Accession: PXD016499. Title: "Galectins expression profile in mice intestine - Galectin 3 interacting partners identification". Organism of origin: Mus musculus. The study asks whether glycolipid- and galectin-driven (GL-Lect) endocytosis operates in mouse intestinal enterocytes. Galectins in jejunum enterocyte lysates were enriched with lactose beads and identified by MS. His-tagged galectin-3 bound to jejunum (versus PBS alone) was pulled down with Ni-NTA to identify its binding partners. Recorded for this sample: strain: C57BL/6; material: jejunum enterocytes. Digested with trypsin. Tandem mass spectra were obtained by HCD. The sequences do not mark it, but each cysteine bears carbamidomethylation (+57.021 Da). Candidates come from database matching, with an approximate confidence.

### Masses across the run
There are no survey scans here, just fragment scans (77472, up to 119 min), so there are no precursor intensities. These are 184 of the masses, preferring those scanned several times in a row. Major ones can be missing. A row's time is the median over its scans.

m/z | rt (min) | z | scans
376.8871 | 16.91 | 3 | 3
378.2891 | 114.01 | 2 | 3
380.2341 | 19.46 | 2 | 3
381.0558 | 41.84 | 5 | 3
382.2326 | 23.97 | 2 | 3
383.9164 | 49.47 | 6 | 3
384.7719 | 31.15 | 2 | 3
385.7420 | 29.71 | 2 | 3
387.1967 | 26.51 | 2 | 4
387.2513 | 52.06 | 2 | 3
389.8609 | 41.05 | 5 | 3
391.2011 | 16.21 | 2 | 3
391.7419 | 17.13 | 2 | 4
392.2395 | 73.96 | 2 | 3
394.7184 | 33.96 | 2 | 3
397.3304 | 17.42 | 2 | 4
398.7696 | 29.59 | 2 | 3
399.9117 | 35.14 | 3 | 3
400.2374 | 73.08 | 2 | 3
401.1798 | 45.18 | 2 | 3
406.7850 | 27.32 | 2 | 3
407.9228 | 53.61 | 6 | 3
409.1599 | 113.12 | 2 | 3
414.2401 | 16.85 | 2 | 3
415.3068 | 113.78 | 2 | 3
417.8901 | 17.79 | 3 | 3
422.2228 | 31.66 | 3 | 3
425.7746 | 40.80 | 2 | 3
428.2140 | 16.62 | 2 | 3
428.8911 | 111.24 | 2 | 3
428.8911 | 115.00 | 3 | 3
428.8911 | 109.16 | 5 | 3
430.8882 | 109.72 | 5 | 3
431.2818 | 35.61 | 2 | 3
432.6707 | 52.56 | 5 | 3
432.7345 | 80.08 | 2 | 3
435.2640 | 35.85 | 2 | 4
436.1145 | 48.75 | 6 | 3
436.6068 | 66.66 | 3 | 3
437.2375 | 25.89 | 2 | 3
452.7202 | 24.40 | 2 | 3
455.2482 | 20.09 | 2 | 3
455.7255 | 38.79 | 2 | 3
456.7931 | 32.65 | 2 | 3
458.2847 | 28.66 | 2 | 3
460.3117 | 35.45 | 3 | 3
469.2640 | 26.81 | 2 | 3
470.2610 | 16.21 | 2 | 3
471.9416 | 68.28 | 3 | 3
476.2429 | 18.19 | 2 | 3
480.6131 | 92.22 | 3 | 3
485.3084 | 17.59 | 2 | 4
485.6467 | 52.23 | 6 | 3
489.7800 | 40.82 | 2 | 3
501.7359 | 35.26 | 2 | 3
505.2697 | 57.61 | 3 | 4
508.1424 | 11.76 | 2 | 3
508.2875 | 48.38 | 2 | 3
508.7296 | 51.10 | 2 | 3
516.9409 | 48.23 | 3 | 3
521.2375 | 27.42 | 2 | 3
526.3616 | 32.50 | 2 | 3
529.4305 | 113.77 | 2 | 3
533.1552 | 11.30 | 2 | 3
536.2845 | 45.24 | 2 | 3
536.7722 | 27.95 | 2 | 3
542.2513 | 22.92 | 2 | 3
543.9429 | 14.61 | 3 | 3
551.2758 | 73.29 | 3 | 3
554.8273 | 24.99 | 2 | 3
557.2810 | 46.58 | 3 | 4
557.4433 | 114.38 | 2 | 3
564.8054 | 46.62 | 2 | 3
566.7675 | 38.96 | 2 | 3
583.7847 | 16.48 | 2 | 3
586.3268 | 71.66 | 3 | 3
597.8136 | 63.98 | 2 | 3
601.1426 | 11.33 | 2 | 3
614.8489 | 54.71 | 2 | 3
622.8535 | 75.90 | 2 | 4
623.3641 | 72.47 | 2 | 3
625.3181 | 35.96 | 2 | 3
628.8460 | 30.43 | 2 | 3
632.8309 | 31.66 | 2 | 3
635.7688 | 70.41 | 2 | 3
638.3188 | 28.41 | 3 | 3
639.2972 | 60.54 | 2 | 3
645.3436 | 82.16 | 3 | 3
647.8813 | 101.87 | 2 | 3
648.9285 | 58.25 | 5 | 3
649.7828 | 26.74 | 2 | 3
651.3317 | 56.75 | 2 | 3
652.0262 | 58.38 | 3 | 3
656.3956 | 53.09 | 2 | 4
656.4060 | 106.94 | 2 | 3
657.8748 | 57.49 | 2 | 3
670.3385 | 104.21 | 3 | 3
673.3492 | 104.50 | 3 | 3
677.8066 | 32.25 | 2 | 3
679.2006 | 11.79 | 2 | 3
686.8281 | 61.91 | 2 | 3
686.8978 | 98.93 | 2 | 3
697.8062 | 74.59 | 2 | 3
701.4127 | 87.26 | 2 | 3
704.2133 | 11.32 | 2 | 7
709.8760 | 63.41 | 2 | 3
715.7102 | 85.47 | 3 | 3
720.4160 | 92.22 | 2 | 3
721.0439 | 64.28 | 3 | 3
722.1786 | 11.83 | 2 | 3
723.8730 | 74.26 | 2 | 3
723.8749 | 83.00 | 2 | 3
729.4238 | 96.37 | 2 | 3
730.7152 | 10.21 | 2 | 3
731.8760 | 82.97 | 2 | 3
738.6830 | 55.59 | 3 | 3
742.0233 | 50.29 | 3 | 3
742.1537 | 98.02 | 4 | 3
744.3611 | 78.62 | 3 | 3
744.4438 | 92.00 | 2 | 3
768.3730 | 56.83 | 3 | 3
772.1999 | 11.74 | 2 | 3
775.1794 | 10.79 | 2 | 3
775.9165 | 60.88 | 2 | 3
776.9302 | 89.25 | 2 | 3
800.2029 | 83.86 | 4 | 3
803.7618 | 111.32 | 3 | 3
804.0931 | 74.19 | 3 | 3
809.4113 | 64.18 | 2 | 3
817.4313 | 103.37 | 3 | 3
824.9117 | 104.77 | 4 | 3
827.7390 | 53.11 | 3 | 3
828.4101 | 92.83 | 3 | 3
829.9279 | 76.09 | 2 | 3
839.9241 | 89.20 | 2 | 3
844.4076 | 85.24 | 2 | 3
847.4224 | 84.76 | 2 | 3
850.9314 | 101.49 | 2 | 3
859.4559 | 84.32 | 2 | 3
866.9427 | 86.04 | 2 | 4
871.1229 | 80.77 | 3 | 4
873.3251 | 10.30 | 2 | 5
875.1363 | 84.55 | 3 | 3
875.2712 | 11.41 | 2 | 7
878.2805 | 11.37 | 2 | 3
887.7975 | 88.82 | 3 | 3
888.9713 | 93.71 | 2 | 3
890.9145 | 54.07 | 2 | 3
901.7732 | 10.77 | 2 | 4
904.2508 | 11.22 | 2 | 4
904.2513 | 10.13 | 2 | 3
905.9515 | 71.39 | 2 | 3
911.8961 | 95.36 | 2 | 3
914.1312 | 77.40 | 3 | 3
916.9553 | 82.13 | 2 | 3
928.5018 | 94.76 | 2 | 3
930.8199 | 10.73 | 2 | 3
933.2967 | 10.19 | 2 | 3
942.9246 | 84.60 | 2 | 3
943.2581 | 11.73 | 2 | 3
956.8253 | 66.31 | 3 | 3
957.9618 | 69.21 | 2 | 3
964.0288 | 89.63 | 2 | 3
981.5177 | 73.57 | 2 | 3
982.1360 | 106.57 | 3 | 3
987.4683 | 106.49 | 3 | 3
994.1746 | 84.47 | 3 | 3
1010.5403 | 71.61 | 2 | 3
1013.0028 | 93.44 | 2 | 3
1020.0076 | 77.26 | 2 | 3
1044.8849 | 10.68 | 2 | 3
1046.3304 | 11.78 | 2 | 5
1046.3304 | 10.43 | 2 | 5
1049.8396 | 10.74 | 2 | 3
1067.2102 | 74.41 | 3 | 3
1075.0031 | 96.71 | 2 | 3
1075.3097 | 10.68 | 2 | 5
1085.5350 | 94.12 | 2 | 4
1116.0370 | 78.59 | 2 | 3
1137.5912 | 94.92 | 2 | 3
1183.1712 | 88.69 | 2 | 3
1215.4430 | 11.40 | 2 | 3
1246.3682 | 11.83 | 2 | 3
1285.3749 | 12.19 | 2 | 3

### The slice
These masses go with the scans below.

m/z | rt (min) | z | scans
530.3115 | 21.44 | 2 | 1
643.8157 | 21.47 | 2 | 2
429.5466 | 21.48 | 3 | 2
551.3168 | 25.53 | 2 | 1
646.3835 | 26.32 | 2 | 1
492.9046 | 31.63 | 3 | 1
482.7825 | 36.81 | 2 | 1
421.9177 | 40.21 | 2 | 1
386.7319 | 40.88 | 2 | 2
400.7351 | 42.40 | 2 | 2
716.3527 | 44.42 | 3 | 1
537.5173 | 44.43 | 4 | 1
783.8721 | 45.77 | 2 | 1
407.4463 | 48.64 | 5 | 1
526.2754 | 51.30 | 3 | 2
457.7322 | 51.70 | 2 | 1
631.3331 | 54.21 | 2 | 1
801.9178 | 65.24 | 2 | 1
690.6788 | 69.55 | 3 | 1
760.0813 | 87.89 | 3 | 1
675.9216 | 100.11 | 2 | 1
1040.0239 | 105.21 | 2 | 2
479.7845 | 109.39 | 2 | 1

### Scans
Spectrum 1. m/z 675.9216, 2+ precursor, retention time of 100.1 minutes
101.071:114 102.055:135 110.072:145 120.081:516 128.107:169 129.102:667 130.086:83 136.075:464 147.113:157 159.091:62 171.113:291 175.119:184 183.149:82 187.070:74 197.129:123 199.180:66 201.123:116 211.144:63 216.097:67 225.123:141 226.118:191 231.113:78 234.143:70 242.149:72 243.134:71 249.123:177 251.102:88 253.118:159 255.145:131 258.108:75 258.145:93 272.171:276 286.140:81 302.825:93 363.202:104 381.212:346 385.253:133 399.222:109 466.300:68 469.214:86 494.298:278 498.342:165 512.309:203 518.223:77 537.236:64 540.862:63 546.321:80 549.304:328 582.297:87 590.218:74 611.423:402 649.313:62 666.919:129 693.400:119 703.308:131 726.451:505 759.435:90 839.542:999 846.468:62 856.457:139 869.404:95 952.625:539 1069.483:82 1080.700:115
Match: (+42.01)-LDKIIDLIIPR
ID confidence: 85%
Identified fragments: 128.107 -> a(1); 175.119 -> y(1); 183.149 -> int(IP-28); 211.144 -> int(IP); 243.134 -> a(2); 253.118 -> b(2)-18; 255.145 -> y(2)-17; 272.171 -> y(2); 381.212 -> b(3)-18; 385.253 -> y(3); 399.222 -> b(3); 494.298 -> b(4)-18; 498.342 -> y(4); 512.309 -> b(4); 540.862 -> y(9)^2+; 611.423 -> y(5); 666.919 -> parent-18^2+; 726.451 -> y(6); 839.542 -> y(7); 952.625 -> y(8); 1080.700 -> y(9)

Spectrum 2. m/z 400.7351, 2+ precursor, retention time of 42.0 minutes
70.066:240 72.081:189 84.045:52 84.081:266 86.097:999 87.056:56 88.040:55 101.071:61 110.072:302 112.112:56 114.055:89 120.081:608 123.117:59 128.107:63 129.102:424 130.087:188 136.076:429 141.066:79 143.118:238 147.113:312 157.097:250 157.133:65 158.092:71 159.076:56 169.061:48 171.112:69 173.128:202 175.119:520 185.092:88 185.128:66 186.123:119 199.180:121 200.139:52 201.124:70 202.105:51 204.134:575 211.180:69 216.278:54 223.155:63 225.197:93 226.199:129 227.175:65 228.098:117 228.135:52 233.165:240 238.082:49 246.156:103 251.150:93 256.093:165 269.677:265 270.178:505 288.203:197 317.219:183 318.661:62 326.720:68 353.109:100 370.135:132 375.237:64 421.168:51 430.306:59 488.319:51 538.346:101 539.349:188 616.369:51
Match: (+26.02)-SAQLLSR
ID confidence: 45%
Competing matches: SQPLSLR (prob. 5%)
More than one peptide fits the precursor and some of the fragments.
Identified fragments, taking the likeliest candidate: 84.045 -> immonium Q-17; 86.097 -> immonium L/I; 101.071 -> immonium Q; 114.055 -> b(1); 157.097 -> a(2); 158.092 -> y(1)-17; 175.119 -> y(1); 185.092 -> b(2); 375.237 -> y(3); 488.319 -> y(4)

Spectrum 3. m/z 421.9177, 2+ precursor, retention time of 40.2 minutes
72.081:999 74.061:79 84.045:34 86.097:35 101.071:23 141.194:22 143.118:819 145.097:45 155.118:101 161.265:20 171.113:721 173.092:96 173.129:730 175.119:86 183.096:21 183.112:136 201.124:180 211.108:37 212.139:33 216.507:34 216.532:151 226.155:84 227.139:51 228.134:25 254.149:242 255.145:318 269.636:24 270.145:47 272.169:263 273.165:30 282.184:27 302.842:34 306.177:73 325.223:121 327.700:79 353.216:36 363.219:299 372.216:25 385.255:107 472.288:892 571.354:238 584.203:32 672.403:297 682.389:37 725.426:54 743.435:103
Match: unassigned

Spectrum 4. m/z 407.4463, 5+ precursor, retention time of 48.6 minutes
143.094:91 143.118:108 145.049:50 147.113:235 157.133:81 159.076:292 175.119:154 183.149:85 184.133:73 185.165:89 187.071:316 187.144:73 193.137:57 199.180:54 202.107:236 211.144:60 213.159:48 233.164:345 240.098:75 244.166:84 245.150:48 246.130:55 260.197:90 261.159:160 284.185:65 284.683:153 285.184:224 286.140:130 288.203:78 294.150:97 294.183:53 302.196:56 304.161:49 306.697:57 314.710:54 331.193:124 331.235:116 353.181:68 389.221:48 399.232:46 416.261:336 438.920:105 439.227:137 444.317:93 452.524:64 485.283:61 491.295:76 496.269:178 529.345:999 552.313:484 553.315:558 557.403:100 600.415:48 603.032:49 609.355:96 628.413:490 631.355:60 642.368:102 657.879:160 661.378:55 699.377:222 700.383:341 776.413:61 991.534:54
Match: no peptide assigned

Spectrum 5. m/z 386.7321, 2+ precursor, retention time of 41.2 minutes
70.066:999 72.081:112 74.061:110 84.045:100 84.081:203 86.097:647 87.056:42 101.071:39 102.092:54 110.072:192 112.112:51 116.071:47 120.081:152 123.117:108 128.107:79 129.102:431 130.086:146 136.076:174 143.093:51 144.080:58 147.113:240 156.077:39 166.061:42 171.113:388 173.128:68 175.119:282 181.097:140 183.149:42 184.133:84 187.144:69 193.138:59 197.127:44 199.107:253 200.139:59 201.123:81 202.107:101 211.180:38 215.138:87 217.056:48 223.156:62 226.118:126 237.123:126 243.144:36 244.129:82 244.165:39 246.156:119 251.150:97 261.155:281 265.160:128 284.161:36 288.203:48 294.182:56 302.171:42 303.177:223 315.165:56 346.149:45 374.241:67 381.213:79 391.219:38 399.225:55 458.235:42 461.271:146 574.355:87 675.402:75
Match: LTPSQVK
ID confidence: 95%
Identified fragments: 70.066 -> immonium P; 72.081 -> immonium V; 74.061 -> immonium T; 84.045 -> immonium Q-17; 84.081 -> immonium K-17; 86.097 -> immonium L/I; 101.071 -> immonium Q; 129.102 -> y(1)-18; 130.086 -> y(1)-17; 147.113 -> y(1); 187.144 -> a(2); 197.127 -> b(2)-18; 215.138 -> b(2); 294.182 -> b(3)-18; 315.165 -> int(SQV); 374.241 -> y(3); 381.213 -> b(4)-18; 399.225 -> b(4); 461.271 -> y(4)

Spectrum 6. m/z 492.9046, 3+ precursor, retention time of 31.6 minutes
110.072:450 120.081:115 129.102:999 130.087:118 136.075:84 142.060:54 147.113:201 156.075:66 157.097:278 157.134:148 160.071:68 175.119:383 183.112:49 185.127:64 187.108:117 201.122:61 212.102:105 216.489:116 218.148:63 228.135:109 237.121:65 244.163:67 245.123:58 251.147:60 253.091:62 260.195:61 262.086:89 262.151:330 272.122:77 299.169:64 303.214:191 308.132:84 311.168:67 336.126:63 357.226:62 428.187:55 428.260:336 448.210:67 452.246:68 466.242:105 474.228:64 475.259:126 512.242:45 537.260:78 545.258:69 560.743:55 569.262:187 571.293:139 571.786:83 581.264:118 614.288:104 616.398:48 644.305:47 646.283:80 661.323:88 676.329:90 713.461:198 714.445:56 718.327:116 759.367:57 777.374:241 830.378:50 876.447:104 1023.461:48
Match: (+26.02)-DGHPNVLHDYQR
ID confidence: 75%
Identified fragments: 110.072 -> immonium H; 136.075 -> immonium Y; 175.119 -> y(1); 308.132 -> a(3); 311.168 -> int(PNV); 336.126 -> b(3); 466.242 -> y(3); 571.293 -> y(9)^2+; 581.264 -> y(4); 646.283 -> b(6); 718.327 -> y(5); 759.367 -> b(7)

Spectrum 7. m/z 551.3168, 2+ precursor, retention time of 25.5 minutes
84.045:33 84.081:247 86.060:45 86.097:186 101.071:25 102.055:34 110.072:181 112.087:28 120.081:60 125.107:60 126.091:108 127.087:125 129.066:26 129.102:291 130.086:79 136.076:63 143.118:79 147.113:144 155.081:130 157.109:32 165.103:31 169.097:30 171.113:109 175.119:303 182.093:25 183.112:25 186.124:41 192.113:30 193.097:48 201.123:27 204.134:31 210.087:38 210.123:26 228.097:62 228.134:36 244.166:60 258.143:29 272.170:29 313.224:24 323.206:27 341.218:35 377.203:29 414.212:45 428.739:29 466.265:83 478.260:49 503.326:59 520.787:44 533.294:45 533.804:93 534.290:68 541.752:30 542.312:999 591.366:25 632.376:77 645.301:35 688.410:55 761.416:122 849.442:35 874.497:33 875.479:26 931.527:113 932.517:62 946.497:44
Match: (+42.01)-KGIEESLKR
ID confidence: 90%
Identified fragments: 84.045 -> immonium E-18; 84.081 -> immonium K-17; 86.097 -> immonium L/I; 102.055 -> immonium E; 112.087 -> immonium R-17; 143.118 -> a(1); 157.109 -> y(1)-18; 171.113 -> b(1); 175.119 -> y(1); 183.112 -> int(SL-18); 201.123 -> int(SL); 210.123 -> b(2)-18; 228.134 -> b(2); 313.224 -> a(3); 323.206 -> b(3)-18; 341.218 -> b(3); 466.265 -> y(8)^2+; 503.326 -> y(4); 542.312 -> parent-18^2+; 632.376 -> y(5); 761.416 -> y(6); 874.497 -> y(7); 931.527 -> y(8)

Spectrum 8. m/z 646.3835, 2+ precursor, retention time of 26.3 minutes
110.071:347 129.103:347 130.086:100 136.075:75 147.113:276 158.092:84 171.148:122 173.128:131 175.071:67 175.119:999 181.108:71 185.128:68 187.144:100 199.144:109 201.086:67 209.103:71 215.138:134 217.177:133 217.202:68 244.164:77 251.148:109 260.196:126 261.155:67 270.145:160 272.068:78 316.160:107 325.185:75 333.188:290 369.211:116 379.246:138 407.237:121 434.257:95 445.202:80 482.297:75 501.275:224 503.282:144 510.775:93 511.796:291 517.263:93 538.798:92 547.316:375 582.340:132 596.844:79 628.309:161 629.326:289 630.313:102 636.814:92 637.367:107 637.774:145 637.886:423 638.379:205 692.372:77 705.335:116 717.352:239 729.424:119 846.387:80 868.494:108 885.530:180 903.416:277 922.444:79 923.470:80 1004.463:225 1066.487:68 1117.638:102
Match: VVAHGVEVAVRR
ID confidence: 99%
Identified fragments: 110.071 -> immonium H; 158.092 -> y(1)-17; 171.148 -> a(2); 175.119 -> y(1); 199.144 -> b(2); 379.246 -> a(4); 407.237 -> b(4); 434.257 -> y(8)-18^2+; 503.282 -> y(9)-17^2+; 511.796 -> y(9)^2+; 538.798 -> y(10)-17^2+; 547.316 -> y(10)^2+; 596.844 -> y(11)^2+; 637.367 -> parent-18^2+; 692.372 -> b(7); 729.424 -> y(6); 868.494 -> y(8)-17; 885.530 -> y(8); 1117.638 -> b(11)

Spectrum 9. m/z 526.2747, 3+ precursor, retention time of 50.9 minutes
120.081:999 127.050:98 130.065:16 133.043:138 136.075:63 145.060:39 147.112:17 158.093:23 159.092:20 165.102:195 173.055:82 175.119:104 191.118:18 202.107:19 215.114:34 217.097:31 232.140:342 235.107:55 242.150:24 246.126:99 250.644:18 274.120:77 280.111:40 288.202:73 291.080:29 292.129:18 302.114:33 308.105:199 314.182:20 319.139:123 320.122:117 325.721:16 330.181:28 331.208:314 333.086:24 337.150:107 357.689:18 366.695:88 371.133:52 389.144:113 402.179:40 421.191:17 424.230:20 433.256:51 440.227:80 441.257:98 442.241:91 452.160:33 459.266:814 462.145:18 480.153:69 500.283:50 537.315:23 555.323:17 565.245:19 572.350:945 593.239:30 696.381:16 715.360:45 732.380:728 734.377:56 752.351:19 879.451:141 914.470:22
Match: not identified
Some peaks fit a peptide that may have been co-isolated: GDFCIQVGR [z=2] - 173.055 -> b(2); 175.119 -> y(1); 232.140 -> y(2); 320.122 -> b(3); 331.208 -> y(3); 459.266 -> y(4); 480.153 -> b(4); 572.350 -> y(5); 593.239 -> b(5); 732.380 -> y(6); 879.451 -> y(7)

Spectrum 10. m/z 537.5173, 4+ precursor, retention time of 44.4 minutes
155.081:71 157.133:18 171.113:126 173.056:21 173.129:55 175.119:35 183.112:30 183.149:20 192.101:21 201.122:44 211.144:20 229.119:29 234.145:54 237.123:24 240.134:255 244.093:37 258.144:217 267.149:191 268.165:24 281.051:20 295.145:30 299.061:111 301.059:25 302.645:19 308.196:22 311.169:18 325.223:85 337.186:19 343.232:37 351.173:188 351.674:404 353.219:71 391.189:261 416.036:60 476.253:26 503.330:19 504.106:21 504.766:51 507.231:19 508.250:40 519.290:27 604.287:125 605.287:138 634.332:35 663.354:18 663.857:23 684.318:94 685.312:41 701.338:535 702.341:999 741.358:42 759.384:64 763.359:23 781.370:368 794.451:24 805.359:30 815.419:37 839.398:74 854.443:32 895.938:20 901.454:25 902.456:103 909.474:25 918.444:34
Match: LDGALCSYTEKDKQSYLR
ID confidence: 90%
Identified fragments: 175.119 -> y(1); 201.122 -> a(2); 229.119 -> b(2); 258.144 -> a(3); 519.290 -> y(8)^2+; 634.332 -> y(10)^2+; 741.358 -> b(13)^2+; 759.384 -> y(12)^2+; 794.451 -> y(6); 839.398 -> y(13)^2+; 895.938 -> y(14)^2+; 909.474 -> y(7)
Further peaks fit a co-eluting peptide: GLSLPPACTR [z=2] - 171.113 -> b(2); 507.231 -> y(4); 604.287 -> y(5); 701.338 -> y(6); 901.454 -> y(8)

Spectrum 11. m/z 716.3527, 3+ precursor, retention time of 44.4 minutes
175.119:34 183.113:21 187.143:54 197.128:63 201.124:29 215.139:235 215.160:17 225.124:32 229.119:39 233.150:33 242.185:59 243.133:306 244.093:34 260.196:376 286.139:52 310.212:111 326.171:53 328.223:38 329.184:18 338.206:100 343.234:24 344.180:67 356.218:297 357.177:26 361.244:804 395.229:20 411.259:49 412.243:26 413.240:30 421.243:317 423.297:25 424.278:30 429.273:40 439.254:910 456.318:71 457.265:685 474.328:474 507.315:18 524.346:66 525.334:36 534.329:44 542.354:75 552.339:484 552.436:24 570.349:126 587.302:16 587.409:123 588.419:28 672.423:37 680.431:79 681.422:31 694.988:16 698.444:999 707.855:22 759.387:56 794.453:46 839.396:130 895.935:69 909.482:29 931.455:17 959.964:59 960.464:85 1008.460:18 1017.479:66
The same neutral mass as scan 10, at another charge and at about the same time. The peaks in common include that scan's b(2), y(1), y(6), y(7), y(12)^2+, y(13)^2+ and y(14)^2+.
Match: LDGALCSYTEKDKQSYLR
ID confidence: 90%
Identified fragments: 175.119 -> y(1); 201.124 -> a(2); 229.119 -> b(2); 286.139 -> b(3); 329.184 -> a(4); 357.177 -> b(4); 759.387 -> y(12)^2+; 794.453 -> y(6); 839.396 -> y(13)^2+; 895.935 -> y(14)^2+; 909.482 -> y(7); 931.455 -> y(15)^2+; 959.964 -> y(16)^2+; 960.464 -> y(16)^2+ 13C; 1008.460 -> y(17)-18^2+; 1017.479 -> y(17)^2+

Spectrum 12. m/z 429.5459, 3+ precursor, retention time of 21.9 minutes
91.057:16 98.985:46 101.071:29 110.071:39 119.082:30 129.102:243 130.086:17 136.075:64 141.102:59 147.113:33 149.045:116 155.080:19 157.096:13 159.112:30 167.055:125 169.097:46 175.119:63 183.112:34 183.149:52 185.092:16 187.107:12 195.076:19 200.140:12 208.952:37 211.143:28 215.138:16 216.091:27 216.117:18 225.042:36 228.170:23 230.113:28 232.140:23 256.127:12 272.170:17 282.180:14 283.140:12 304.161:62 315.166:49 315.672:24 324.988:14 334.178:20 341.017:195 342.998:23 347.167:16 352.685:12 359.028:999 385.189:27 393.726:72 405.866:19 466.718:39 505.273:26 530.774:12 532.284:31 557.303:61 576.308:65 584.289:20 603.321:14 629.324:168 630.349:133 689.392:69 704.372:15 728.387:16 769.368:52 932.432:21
Match: APSVYGGAGGHGTR
ID confidence: 70%
Identified fragments: 110.071 -> immonium H; 136.075 -> immonium Y; 141.102 -> a(2); 169.097 -> b(2); 175.119 -> y(1); 256.127 -> b(3); 385.189 -> y(9)^2+; 405.866 -> y(13)^3+; 466.718 -> y(10)^2+; 584.289 -> y(6); 769.368 -> y(9); 932.432 -> y(10)

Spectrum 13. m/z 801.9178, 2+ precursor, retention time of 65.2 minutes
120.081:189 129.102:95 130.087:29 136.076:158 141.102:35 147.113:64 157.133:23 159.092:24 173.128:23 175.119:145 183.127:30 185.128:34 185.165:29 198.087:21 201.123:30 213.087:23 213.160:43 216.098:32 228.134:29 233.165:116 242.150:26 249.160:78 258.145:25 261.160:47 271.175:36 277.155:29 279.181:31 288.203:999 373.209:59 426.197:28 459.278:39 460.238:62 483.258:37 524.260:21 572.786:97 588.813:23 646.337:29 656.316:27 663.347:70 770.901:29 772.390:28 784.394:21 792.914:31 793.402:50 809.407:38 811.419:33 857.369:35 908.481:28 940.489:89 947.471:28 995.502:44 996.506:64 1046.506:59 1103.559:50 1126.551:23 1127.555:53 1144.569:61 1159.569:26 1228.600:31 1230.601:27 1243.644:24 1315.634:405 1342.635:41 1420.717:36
Match: (+26.02)-RLYPPSAEYPDLR
ID confidence: 85%
Identified fragments: 136.076 -> immonium Y; 175.119 -> y(1); 183.127 -> b(1); 213.087 -> int(PD); 249.160 -> int(LY-28); 271.175 -> y(2)-17; 277.155 -> int(LY); 279.181 -> b(2)-17; 288.203 -> y(2); 483.258 -> y(4)-17; 524.260 -> y(9)^2+; 572.786 -> y(10)^2+; 663.347 -> y(5); 792.914 -> parent-18^2+; 793.402 -> parent-17^2+; 940.489 -> b(8); 1103.559 -> b(9); 1126.551 -> y(10)-18; 1144.569 -> y(10); 1315.634 -> b(11); 1420.717 -> y(12)

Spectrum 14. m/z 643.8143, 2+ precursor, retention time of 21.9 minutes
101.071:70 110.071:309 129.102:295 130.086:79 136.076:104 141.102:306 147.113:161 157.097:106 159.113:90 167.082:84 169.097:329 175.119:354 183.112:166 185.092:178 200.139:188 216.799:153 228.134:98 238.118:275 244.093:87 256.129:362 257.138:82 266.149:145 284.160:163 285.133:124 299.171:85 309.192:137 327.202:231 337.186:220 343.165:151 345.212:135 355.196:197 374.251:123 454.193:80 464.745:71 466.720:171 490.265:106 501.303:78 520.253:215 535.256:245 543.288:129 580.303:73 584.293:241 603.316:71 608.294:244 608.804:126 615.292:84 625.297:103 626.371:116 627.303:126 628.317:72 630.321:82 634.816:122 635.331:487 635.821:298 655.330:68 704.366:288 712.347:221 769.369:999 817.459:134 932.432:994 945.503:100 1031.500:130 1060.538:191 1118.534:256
Match: APSVYGGAGGHGTR
ID confidence: 99%
Identified fragments: 110.071 -> immonium H; 136.076 -> immonium Y; 141.102 -> a(2); 157.097 -> int(PS-28); 167.082 -> int(PS-18); 169.097 -> b(2); 175.119 -> y(1); 185.092 -> int(PS); 228.134 -> a(3); 238.118 -> b(3)-18; 256.129 -> b(3); 266.149 -> int(PSV-18); 284.160 -> int(PSV); 327.202 -> a(4); 337.186 -> b(4)-18; 355.196 -> b(4); 466.720 -> y(10)^2+; 584.293 -> y(6); 608.294 -> y(13)^2+; 634.816 -> parent-18^2+; 655.330 -> y(7); 712.347 -> y(8); 769.369 -> y(9); 932.432 -> y(10); 1031.500 -> y(11); 1118.534 -> y(12)

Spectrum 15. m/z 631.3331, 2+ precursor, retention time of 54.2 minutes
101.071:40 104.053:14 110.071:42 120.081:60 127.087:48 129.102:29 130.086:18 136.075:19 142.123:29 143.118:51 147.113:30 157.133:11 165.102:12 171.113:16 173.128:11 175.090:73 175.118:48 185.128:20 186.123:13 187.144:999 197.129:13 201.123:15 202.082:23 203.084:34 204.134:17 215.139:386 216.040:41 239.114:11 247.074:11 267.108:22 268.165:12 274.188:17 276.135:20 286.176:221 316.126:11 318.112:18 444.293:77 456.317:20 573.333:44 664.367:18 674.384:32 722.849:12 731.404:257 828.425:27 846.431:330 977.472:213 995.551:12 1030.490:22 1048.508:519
Match: HEAFLPYSLGK
ID confidence: 90%
Identified fragments: 110.071 -> immonium H; 120.081 -> immonium F; 129.102 -> y(1)-18; 130.086 -> y(1)-17; 136.075 -> immonium Y; 147.113 -> y(1); 186.123 -> y(2)-18; 204.134 -> y(2); 239.114 -> a(2); 267.108 -> b(2); 664.367 -> y(6); 995.551 -> y(9)

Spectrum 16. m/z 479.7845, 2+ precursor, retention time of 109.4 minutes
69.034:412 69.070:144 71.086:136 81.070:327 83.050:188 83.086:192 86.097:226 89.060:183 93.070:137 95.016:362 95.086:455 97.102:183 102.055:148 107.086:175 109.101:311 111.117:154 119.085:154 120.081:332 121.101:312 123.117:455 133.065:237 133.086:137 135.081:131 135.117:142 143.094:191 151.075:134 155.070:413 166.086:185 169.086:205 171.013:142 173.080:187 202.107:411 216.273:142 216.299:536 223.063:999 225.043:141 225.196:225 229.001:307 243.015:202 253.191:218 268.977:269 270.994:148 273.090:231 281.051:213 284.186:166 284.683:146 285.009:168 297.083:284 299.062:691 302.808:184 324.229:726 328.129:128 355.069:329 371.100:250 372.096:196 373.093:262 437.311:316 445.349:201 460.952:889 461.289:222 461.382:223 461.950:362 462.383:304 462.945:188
Match: (+26.02)-ILALLENF
ID confidence: 40%
Identified fragments: 86.097 -> immonium L/I; 102.055 -> immonium E; 120.081 -> immonium F; 166.086 -> y(1); 225.196 -> a(2); 253.191 -> b(2); 324.229 -> b(3); 437.311 -> b(4)

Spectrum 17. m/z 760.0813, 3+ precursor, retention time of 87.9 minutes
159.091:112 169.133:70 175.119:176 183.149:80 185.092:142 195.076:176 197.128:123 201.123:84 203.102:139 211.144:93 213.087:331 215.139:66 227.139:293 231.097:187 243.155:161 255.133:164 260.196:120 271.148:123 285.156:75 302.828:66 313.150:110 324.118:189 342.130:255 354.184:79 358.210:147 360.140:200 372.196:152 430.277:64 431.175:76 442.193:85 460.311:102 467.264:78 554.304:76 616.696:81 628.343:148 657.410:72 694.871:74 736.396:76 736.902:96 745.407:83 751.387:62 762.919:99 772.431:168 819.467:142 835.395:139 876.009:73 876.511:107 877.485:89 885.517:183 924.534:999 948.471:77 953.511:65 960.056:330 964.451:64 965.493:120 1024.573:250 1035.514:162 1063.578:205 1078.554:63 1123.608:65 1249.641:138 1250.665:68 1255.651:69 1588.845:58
Match: (+42.01)-STEAPLIIRPDSGNPLDTVLK
ID confidence: 35%
Identified fragments: 203.102 -> a(2); 213.087 -> b(2)-18; 231.097 -> b(2); 260.196 -> y(2); 342.130 -> b(3)-18; 360.140 -> b(3); 431.175 -> b(4); 460.311 -> y(4); 736.396 -> b(7)-18; 762.919 -> y(14)^2+; 819.467 -> y(15)^2+; 876.009 -> y(16)^2+; 876.511 -> y(16)^2+ 13C; 924.534 -> y(17)^2+; 960.056 -> y(18)^2+; 1024.573 -> y(19)^2+; 1255.651 -> y(12)

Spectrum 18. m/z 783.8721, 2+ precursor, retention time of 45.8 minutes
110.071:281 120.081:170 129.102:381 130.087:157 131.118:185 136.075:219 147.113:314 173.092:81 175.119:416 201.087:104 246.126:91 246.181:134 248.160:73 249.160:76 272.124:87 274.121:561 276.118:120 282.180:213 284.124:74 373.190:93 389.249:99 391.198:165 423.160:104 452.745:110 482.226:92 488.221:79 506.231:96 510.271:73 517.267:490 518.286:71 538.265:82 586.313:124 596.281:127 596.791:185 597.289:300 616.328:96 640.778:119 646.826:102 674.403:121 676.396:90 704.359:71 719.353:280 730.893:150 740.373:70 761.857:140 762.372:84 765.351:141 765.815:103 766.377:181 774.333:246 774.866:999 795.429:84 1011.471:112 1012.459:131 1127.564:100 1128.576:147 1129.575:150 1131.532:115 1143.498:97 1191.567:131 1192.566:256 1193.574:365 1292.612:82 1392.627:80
Match: EAAFDETERELTR
ID confidence: 99%
Identified fragments: 120.081 -> immonium F; 173.092 -> a(2); 175.119 -> y(1); 201.087 -> b(2); 272.124 -> b(3); 389.249 -> y(3); 452.745 -> y(7)^2+; 517.267 -> y(8)^2+; 719.353 -> y(12)^2+; 774.866 -> parent-18^2+; 1131.532 -> y(9)-17; 1392.627 -> b(12)

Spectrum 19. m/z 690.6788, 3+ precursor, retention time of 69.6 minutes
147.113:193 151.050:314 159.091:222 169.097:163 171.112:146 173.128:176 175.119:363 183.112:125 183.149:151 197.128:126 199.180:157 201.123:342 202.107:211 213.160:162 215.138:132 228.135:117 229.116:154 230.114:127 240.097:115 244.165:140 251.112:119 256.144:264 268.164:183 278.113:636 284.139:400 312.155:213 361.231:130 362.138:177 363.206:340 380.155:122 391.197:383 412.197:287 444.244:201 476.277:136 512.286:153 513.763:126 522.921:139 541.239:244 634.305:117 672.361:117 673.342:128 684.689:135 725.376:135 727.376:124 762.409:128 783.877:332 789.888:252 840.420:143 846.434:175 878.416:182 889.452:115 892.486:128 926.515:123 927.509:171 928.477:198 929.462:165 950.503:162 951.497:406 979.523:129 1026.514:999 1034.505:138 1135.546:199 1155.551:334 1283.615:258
Match: GGYILPWQEPAMNTHLSR
ID confidence: 99%
Identified fragments: 159.091 -> immonium W; 175.119 -> y(1); 278.113 -> b(3); 391.197 -> b(4); 412.197 -> int(PWQ); 513.763 -> y(9)^2+; 541.239 -> int(PWQE); 783.877 -> y(13)^2+; 840.420 -> y(14)^2+; 929.462 -> y(8); 1026.514 -> y(9); 1155.551 -> y(10); 1283.615 -> y(11)

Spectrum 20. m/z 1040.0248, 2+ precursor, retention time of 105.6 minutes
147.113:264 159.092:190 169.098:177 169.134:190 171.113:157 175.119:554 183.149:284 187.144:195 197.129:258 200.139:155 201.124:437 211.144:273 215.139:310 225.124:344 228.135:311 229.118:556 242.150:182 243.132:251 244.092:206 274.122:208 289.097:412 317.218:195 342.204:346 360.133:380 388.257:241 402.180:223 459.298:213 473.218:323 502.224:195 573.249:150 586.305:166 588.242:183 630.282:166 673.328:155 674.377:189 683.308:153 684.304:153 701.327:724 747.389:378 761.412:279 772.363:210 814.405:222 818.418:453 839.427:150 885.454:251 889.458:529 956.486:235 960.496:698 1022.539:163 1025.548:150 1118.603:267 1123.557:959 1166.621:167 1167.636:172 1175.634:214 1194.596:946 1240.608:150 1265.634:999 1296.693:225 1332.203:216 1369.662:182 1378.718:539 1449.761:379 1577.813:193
Match: DILCQALAAYAAACQAAGIK
ID confidence: 99%
Identified fragments: 147.113 -> y(1); 171.113 -> int(GI); 201.124 -> a(2); 229.118 -> b(2); 242.150 -> int(AGI); 274.122 -> int(LC); 289.097 -> int(CQ); 317.218 -> y(3); 342.204 -> b(3); 360.133 -> int(CQA); 388.257 -> y(4); 402.180 -> int(LCQ); 459.298 -> y(5); 473.218 -> int(LCQA); 630.282 -> b(5); 683.308 -> b(6)-18; 684.304 -> b(6)-17; 701.327 -> b(6); 747.389 -> y(7); 814.405 -> b(7); 818.418 -> y(8); 885.454 -> b(8); 889.458 -> y(9); 956.486 -> b(9); 960.496 -> y(10); 1123.557 -> y(11); 1194.596 -> y(12); 1265.634 -> y(13); 1378.718 -> y(14); 1449.761 -> y(15); 1577.813 -> y(16)

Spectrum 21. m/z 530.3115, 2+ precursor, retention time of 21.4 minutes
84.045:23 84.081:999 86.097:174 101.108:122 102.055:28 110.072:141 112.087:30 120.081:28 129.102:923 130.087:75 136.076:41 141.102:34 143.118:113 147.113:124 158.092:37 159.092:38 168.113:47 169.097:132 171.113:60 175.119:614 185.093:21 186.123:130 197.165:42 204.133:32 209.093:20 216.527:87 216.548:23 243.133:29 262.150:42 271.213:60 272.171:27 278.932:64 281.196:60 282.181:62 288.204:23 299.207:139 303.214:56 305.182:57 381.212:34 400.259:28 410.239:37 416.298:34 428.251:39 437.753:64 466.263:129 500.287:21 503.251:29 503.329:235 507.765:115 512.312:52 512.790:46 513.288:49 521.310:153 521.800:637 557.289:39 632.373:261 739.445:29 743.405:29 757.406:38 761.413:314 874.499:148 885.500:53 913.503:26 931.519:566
Compared with scan 7, this peptide measures about 42.01 Da lighter. Recurring here: that scan's y(1), y(4), y(5), y(6), y(7), y(8) and y(8)^2+. Shifted by that mass: scan 7's b(2) to 186.123, b(3) to 299.207.
Match: KGIEESLKR
ID confidence: 99%
Identified fragments: 84.045 -> immonium E-18; 84.081 -> immonium K-17; 86.097 -> immonium L/I; 101.108 -> a(1); 102.055 -> immonium E; 112.087 -> immonium R-17; 143.118 -> int(GI-28); 158.092 -> y(1)-17; 168.113 -> b(2)-18; 169.097 -> b(2)-17; 171.113 -> int(GI); 175.119 -> y(1); 186.123 -> b(2); 243.133 -> int(IE); 271.213 -> a(3); 281.196 -> b(3)-18; 282.181 -> b(3)-17; 299.207 -> b(3); 303.214 -> y(2); 381.212 -> y(6)^2+; 410.239 -> b(4)-18; 416.298 -> y(3); 428.251 -> b(4); 437.753 -> y(7)^2+; 466.263 -> y(8)^2+; 503.329 -> y(4); 521.310 -> parent-18^2+; 521.800 -> parent-17^2+; 557.289 -> b(5); 632.373 -> y(5); 743.405 -> y(6)-18; 757.406 -> b(7); 761.413 -> y(6); 874.499 -> y(7); 885.500 -> b(8); 913.503 -> y(8)-18; 931.519 -> y(8)

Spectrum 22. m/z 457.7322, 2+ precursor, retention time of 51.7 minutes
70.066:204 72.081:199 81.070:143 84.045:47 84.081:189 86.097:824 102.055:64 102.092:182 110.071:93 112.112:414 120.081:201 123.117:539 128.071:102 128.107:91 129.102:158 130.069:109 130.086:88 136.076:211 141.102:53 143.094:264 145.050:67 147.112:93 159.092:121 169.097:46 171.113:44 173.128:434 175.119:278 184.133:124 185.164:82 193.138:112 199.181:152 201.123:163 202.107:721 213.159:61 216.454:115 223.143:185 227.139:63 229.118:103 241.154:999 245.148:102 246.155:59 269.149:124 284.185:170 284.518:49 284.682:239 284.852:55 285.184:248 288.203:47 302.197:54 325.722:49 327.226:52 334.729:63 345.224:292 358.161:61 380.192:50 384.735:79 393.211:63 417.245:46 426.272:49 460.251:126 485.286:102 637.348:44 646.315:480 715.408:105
Match: (+26.02)-ELGEDGLR
ID confidence: 75%
Identified fragments: 84.045 -> immonium E-18; 86.097 -> immonium L/I; 102.055 -> immonium E; 128.071 -> a(1); 175.119 -> y(1); 241.154 -> a(2); 269.149 -> b(2); 288.203 -> y(2); 345.224 -> y(3); 460.251 -> y(4); 646.315 -> y(6)

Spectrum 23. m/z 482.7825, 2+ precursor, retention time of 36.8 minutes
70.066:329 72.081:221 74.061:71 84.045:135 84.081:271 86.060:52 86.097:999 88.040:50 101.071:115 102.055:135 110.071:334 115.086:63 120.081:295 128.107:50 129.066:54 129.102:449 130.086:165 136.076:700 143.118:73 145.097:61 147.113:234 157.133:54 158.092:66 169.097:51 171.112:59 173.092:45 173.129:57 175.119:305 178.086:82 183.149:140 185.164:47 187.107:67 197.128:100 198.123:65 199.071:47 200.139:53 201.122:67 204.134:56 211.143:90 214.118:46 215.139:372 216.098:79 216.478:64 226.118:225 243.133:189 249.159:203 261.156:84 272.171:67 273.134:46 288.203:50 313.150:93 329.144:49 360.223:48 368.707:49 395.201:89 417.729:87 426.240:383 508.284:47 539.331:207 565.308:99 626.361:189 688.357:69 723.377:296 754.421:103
Match: LPQSPVAPR
ID confidence: 99%
Identified fragments: 70.066 -> immonium P; 72.081 -> immonium V; 84.045 -> immonium Q-17; 86.097 -> immonium L/I; 101.071 -> immonium Q; 158.092 -> y(1)-17; 175.119 -> y(1); 183.149 -> a(2); 211.143 -> b(2); 272.171 -> y(2); 313.150 -> int(PQS); 368.707 -> y(7)-18^2+; 417.729 -> y(8)-17^2+; 539.331 -> y(5); 626.361 -> y(6); 754.421 -> y(7)

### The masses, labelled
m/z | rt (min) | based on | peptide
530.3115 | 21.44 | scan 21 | KGIEESLKR
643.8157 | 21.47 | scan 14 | APSVYGGAGGHGTR
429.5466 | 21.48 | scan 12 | APSVYGGAGGHGTR (uncertain)
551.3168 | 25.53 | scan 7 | (+42.01)-KGIEESLKR
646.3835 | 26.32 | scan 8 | VVAHGVEVAVRR
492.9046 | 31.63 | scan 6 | (+26.02)-DGHPNVLHDYQR (uncertain)
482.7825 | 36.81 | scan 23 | LPQSPVAPR
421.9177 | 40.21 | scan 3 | unlabelled
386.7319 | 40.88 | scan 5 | LTPSQVK
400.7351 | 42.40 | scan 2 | (+26.02)-SAQLLSR (only a guess)
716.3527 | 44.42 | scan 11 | LDGALCSYTEKDKQSYLR
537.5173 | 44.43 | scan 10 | LDGALCSYTEKDKQSYLR
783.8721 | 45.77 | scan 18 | EAAFDETERELTR
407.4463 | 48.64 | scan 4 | unlabelled
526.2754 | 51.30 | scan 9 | unlabelled
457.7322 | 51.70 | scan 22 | (+26.02)-ELGEDGLR (uncertain)
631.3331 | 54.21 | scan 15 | HEAFLPYSLGK
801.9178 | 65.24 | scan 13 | (+26.02)-RLYPPSAEYPDLR
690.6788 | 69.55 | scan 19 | GGYILPWQEPAMNTHLSR
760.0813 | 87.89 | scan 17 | (+42.01)-STEAPLIIRPDSGNPLDTVLK (only a guess)
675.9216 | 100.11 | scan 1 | (+42.01)-LDKIIDLIIPR
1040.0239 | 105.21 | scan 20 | DILCQALAAYAAACQAAGIK
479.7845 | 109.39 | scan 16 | (+26.02)-ILALLENF (only a guess)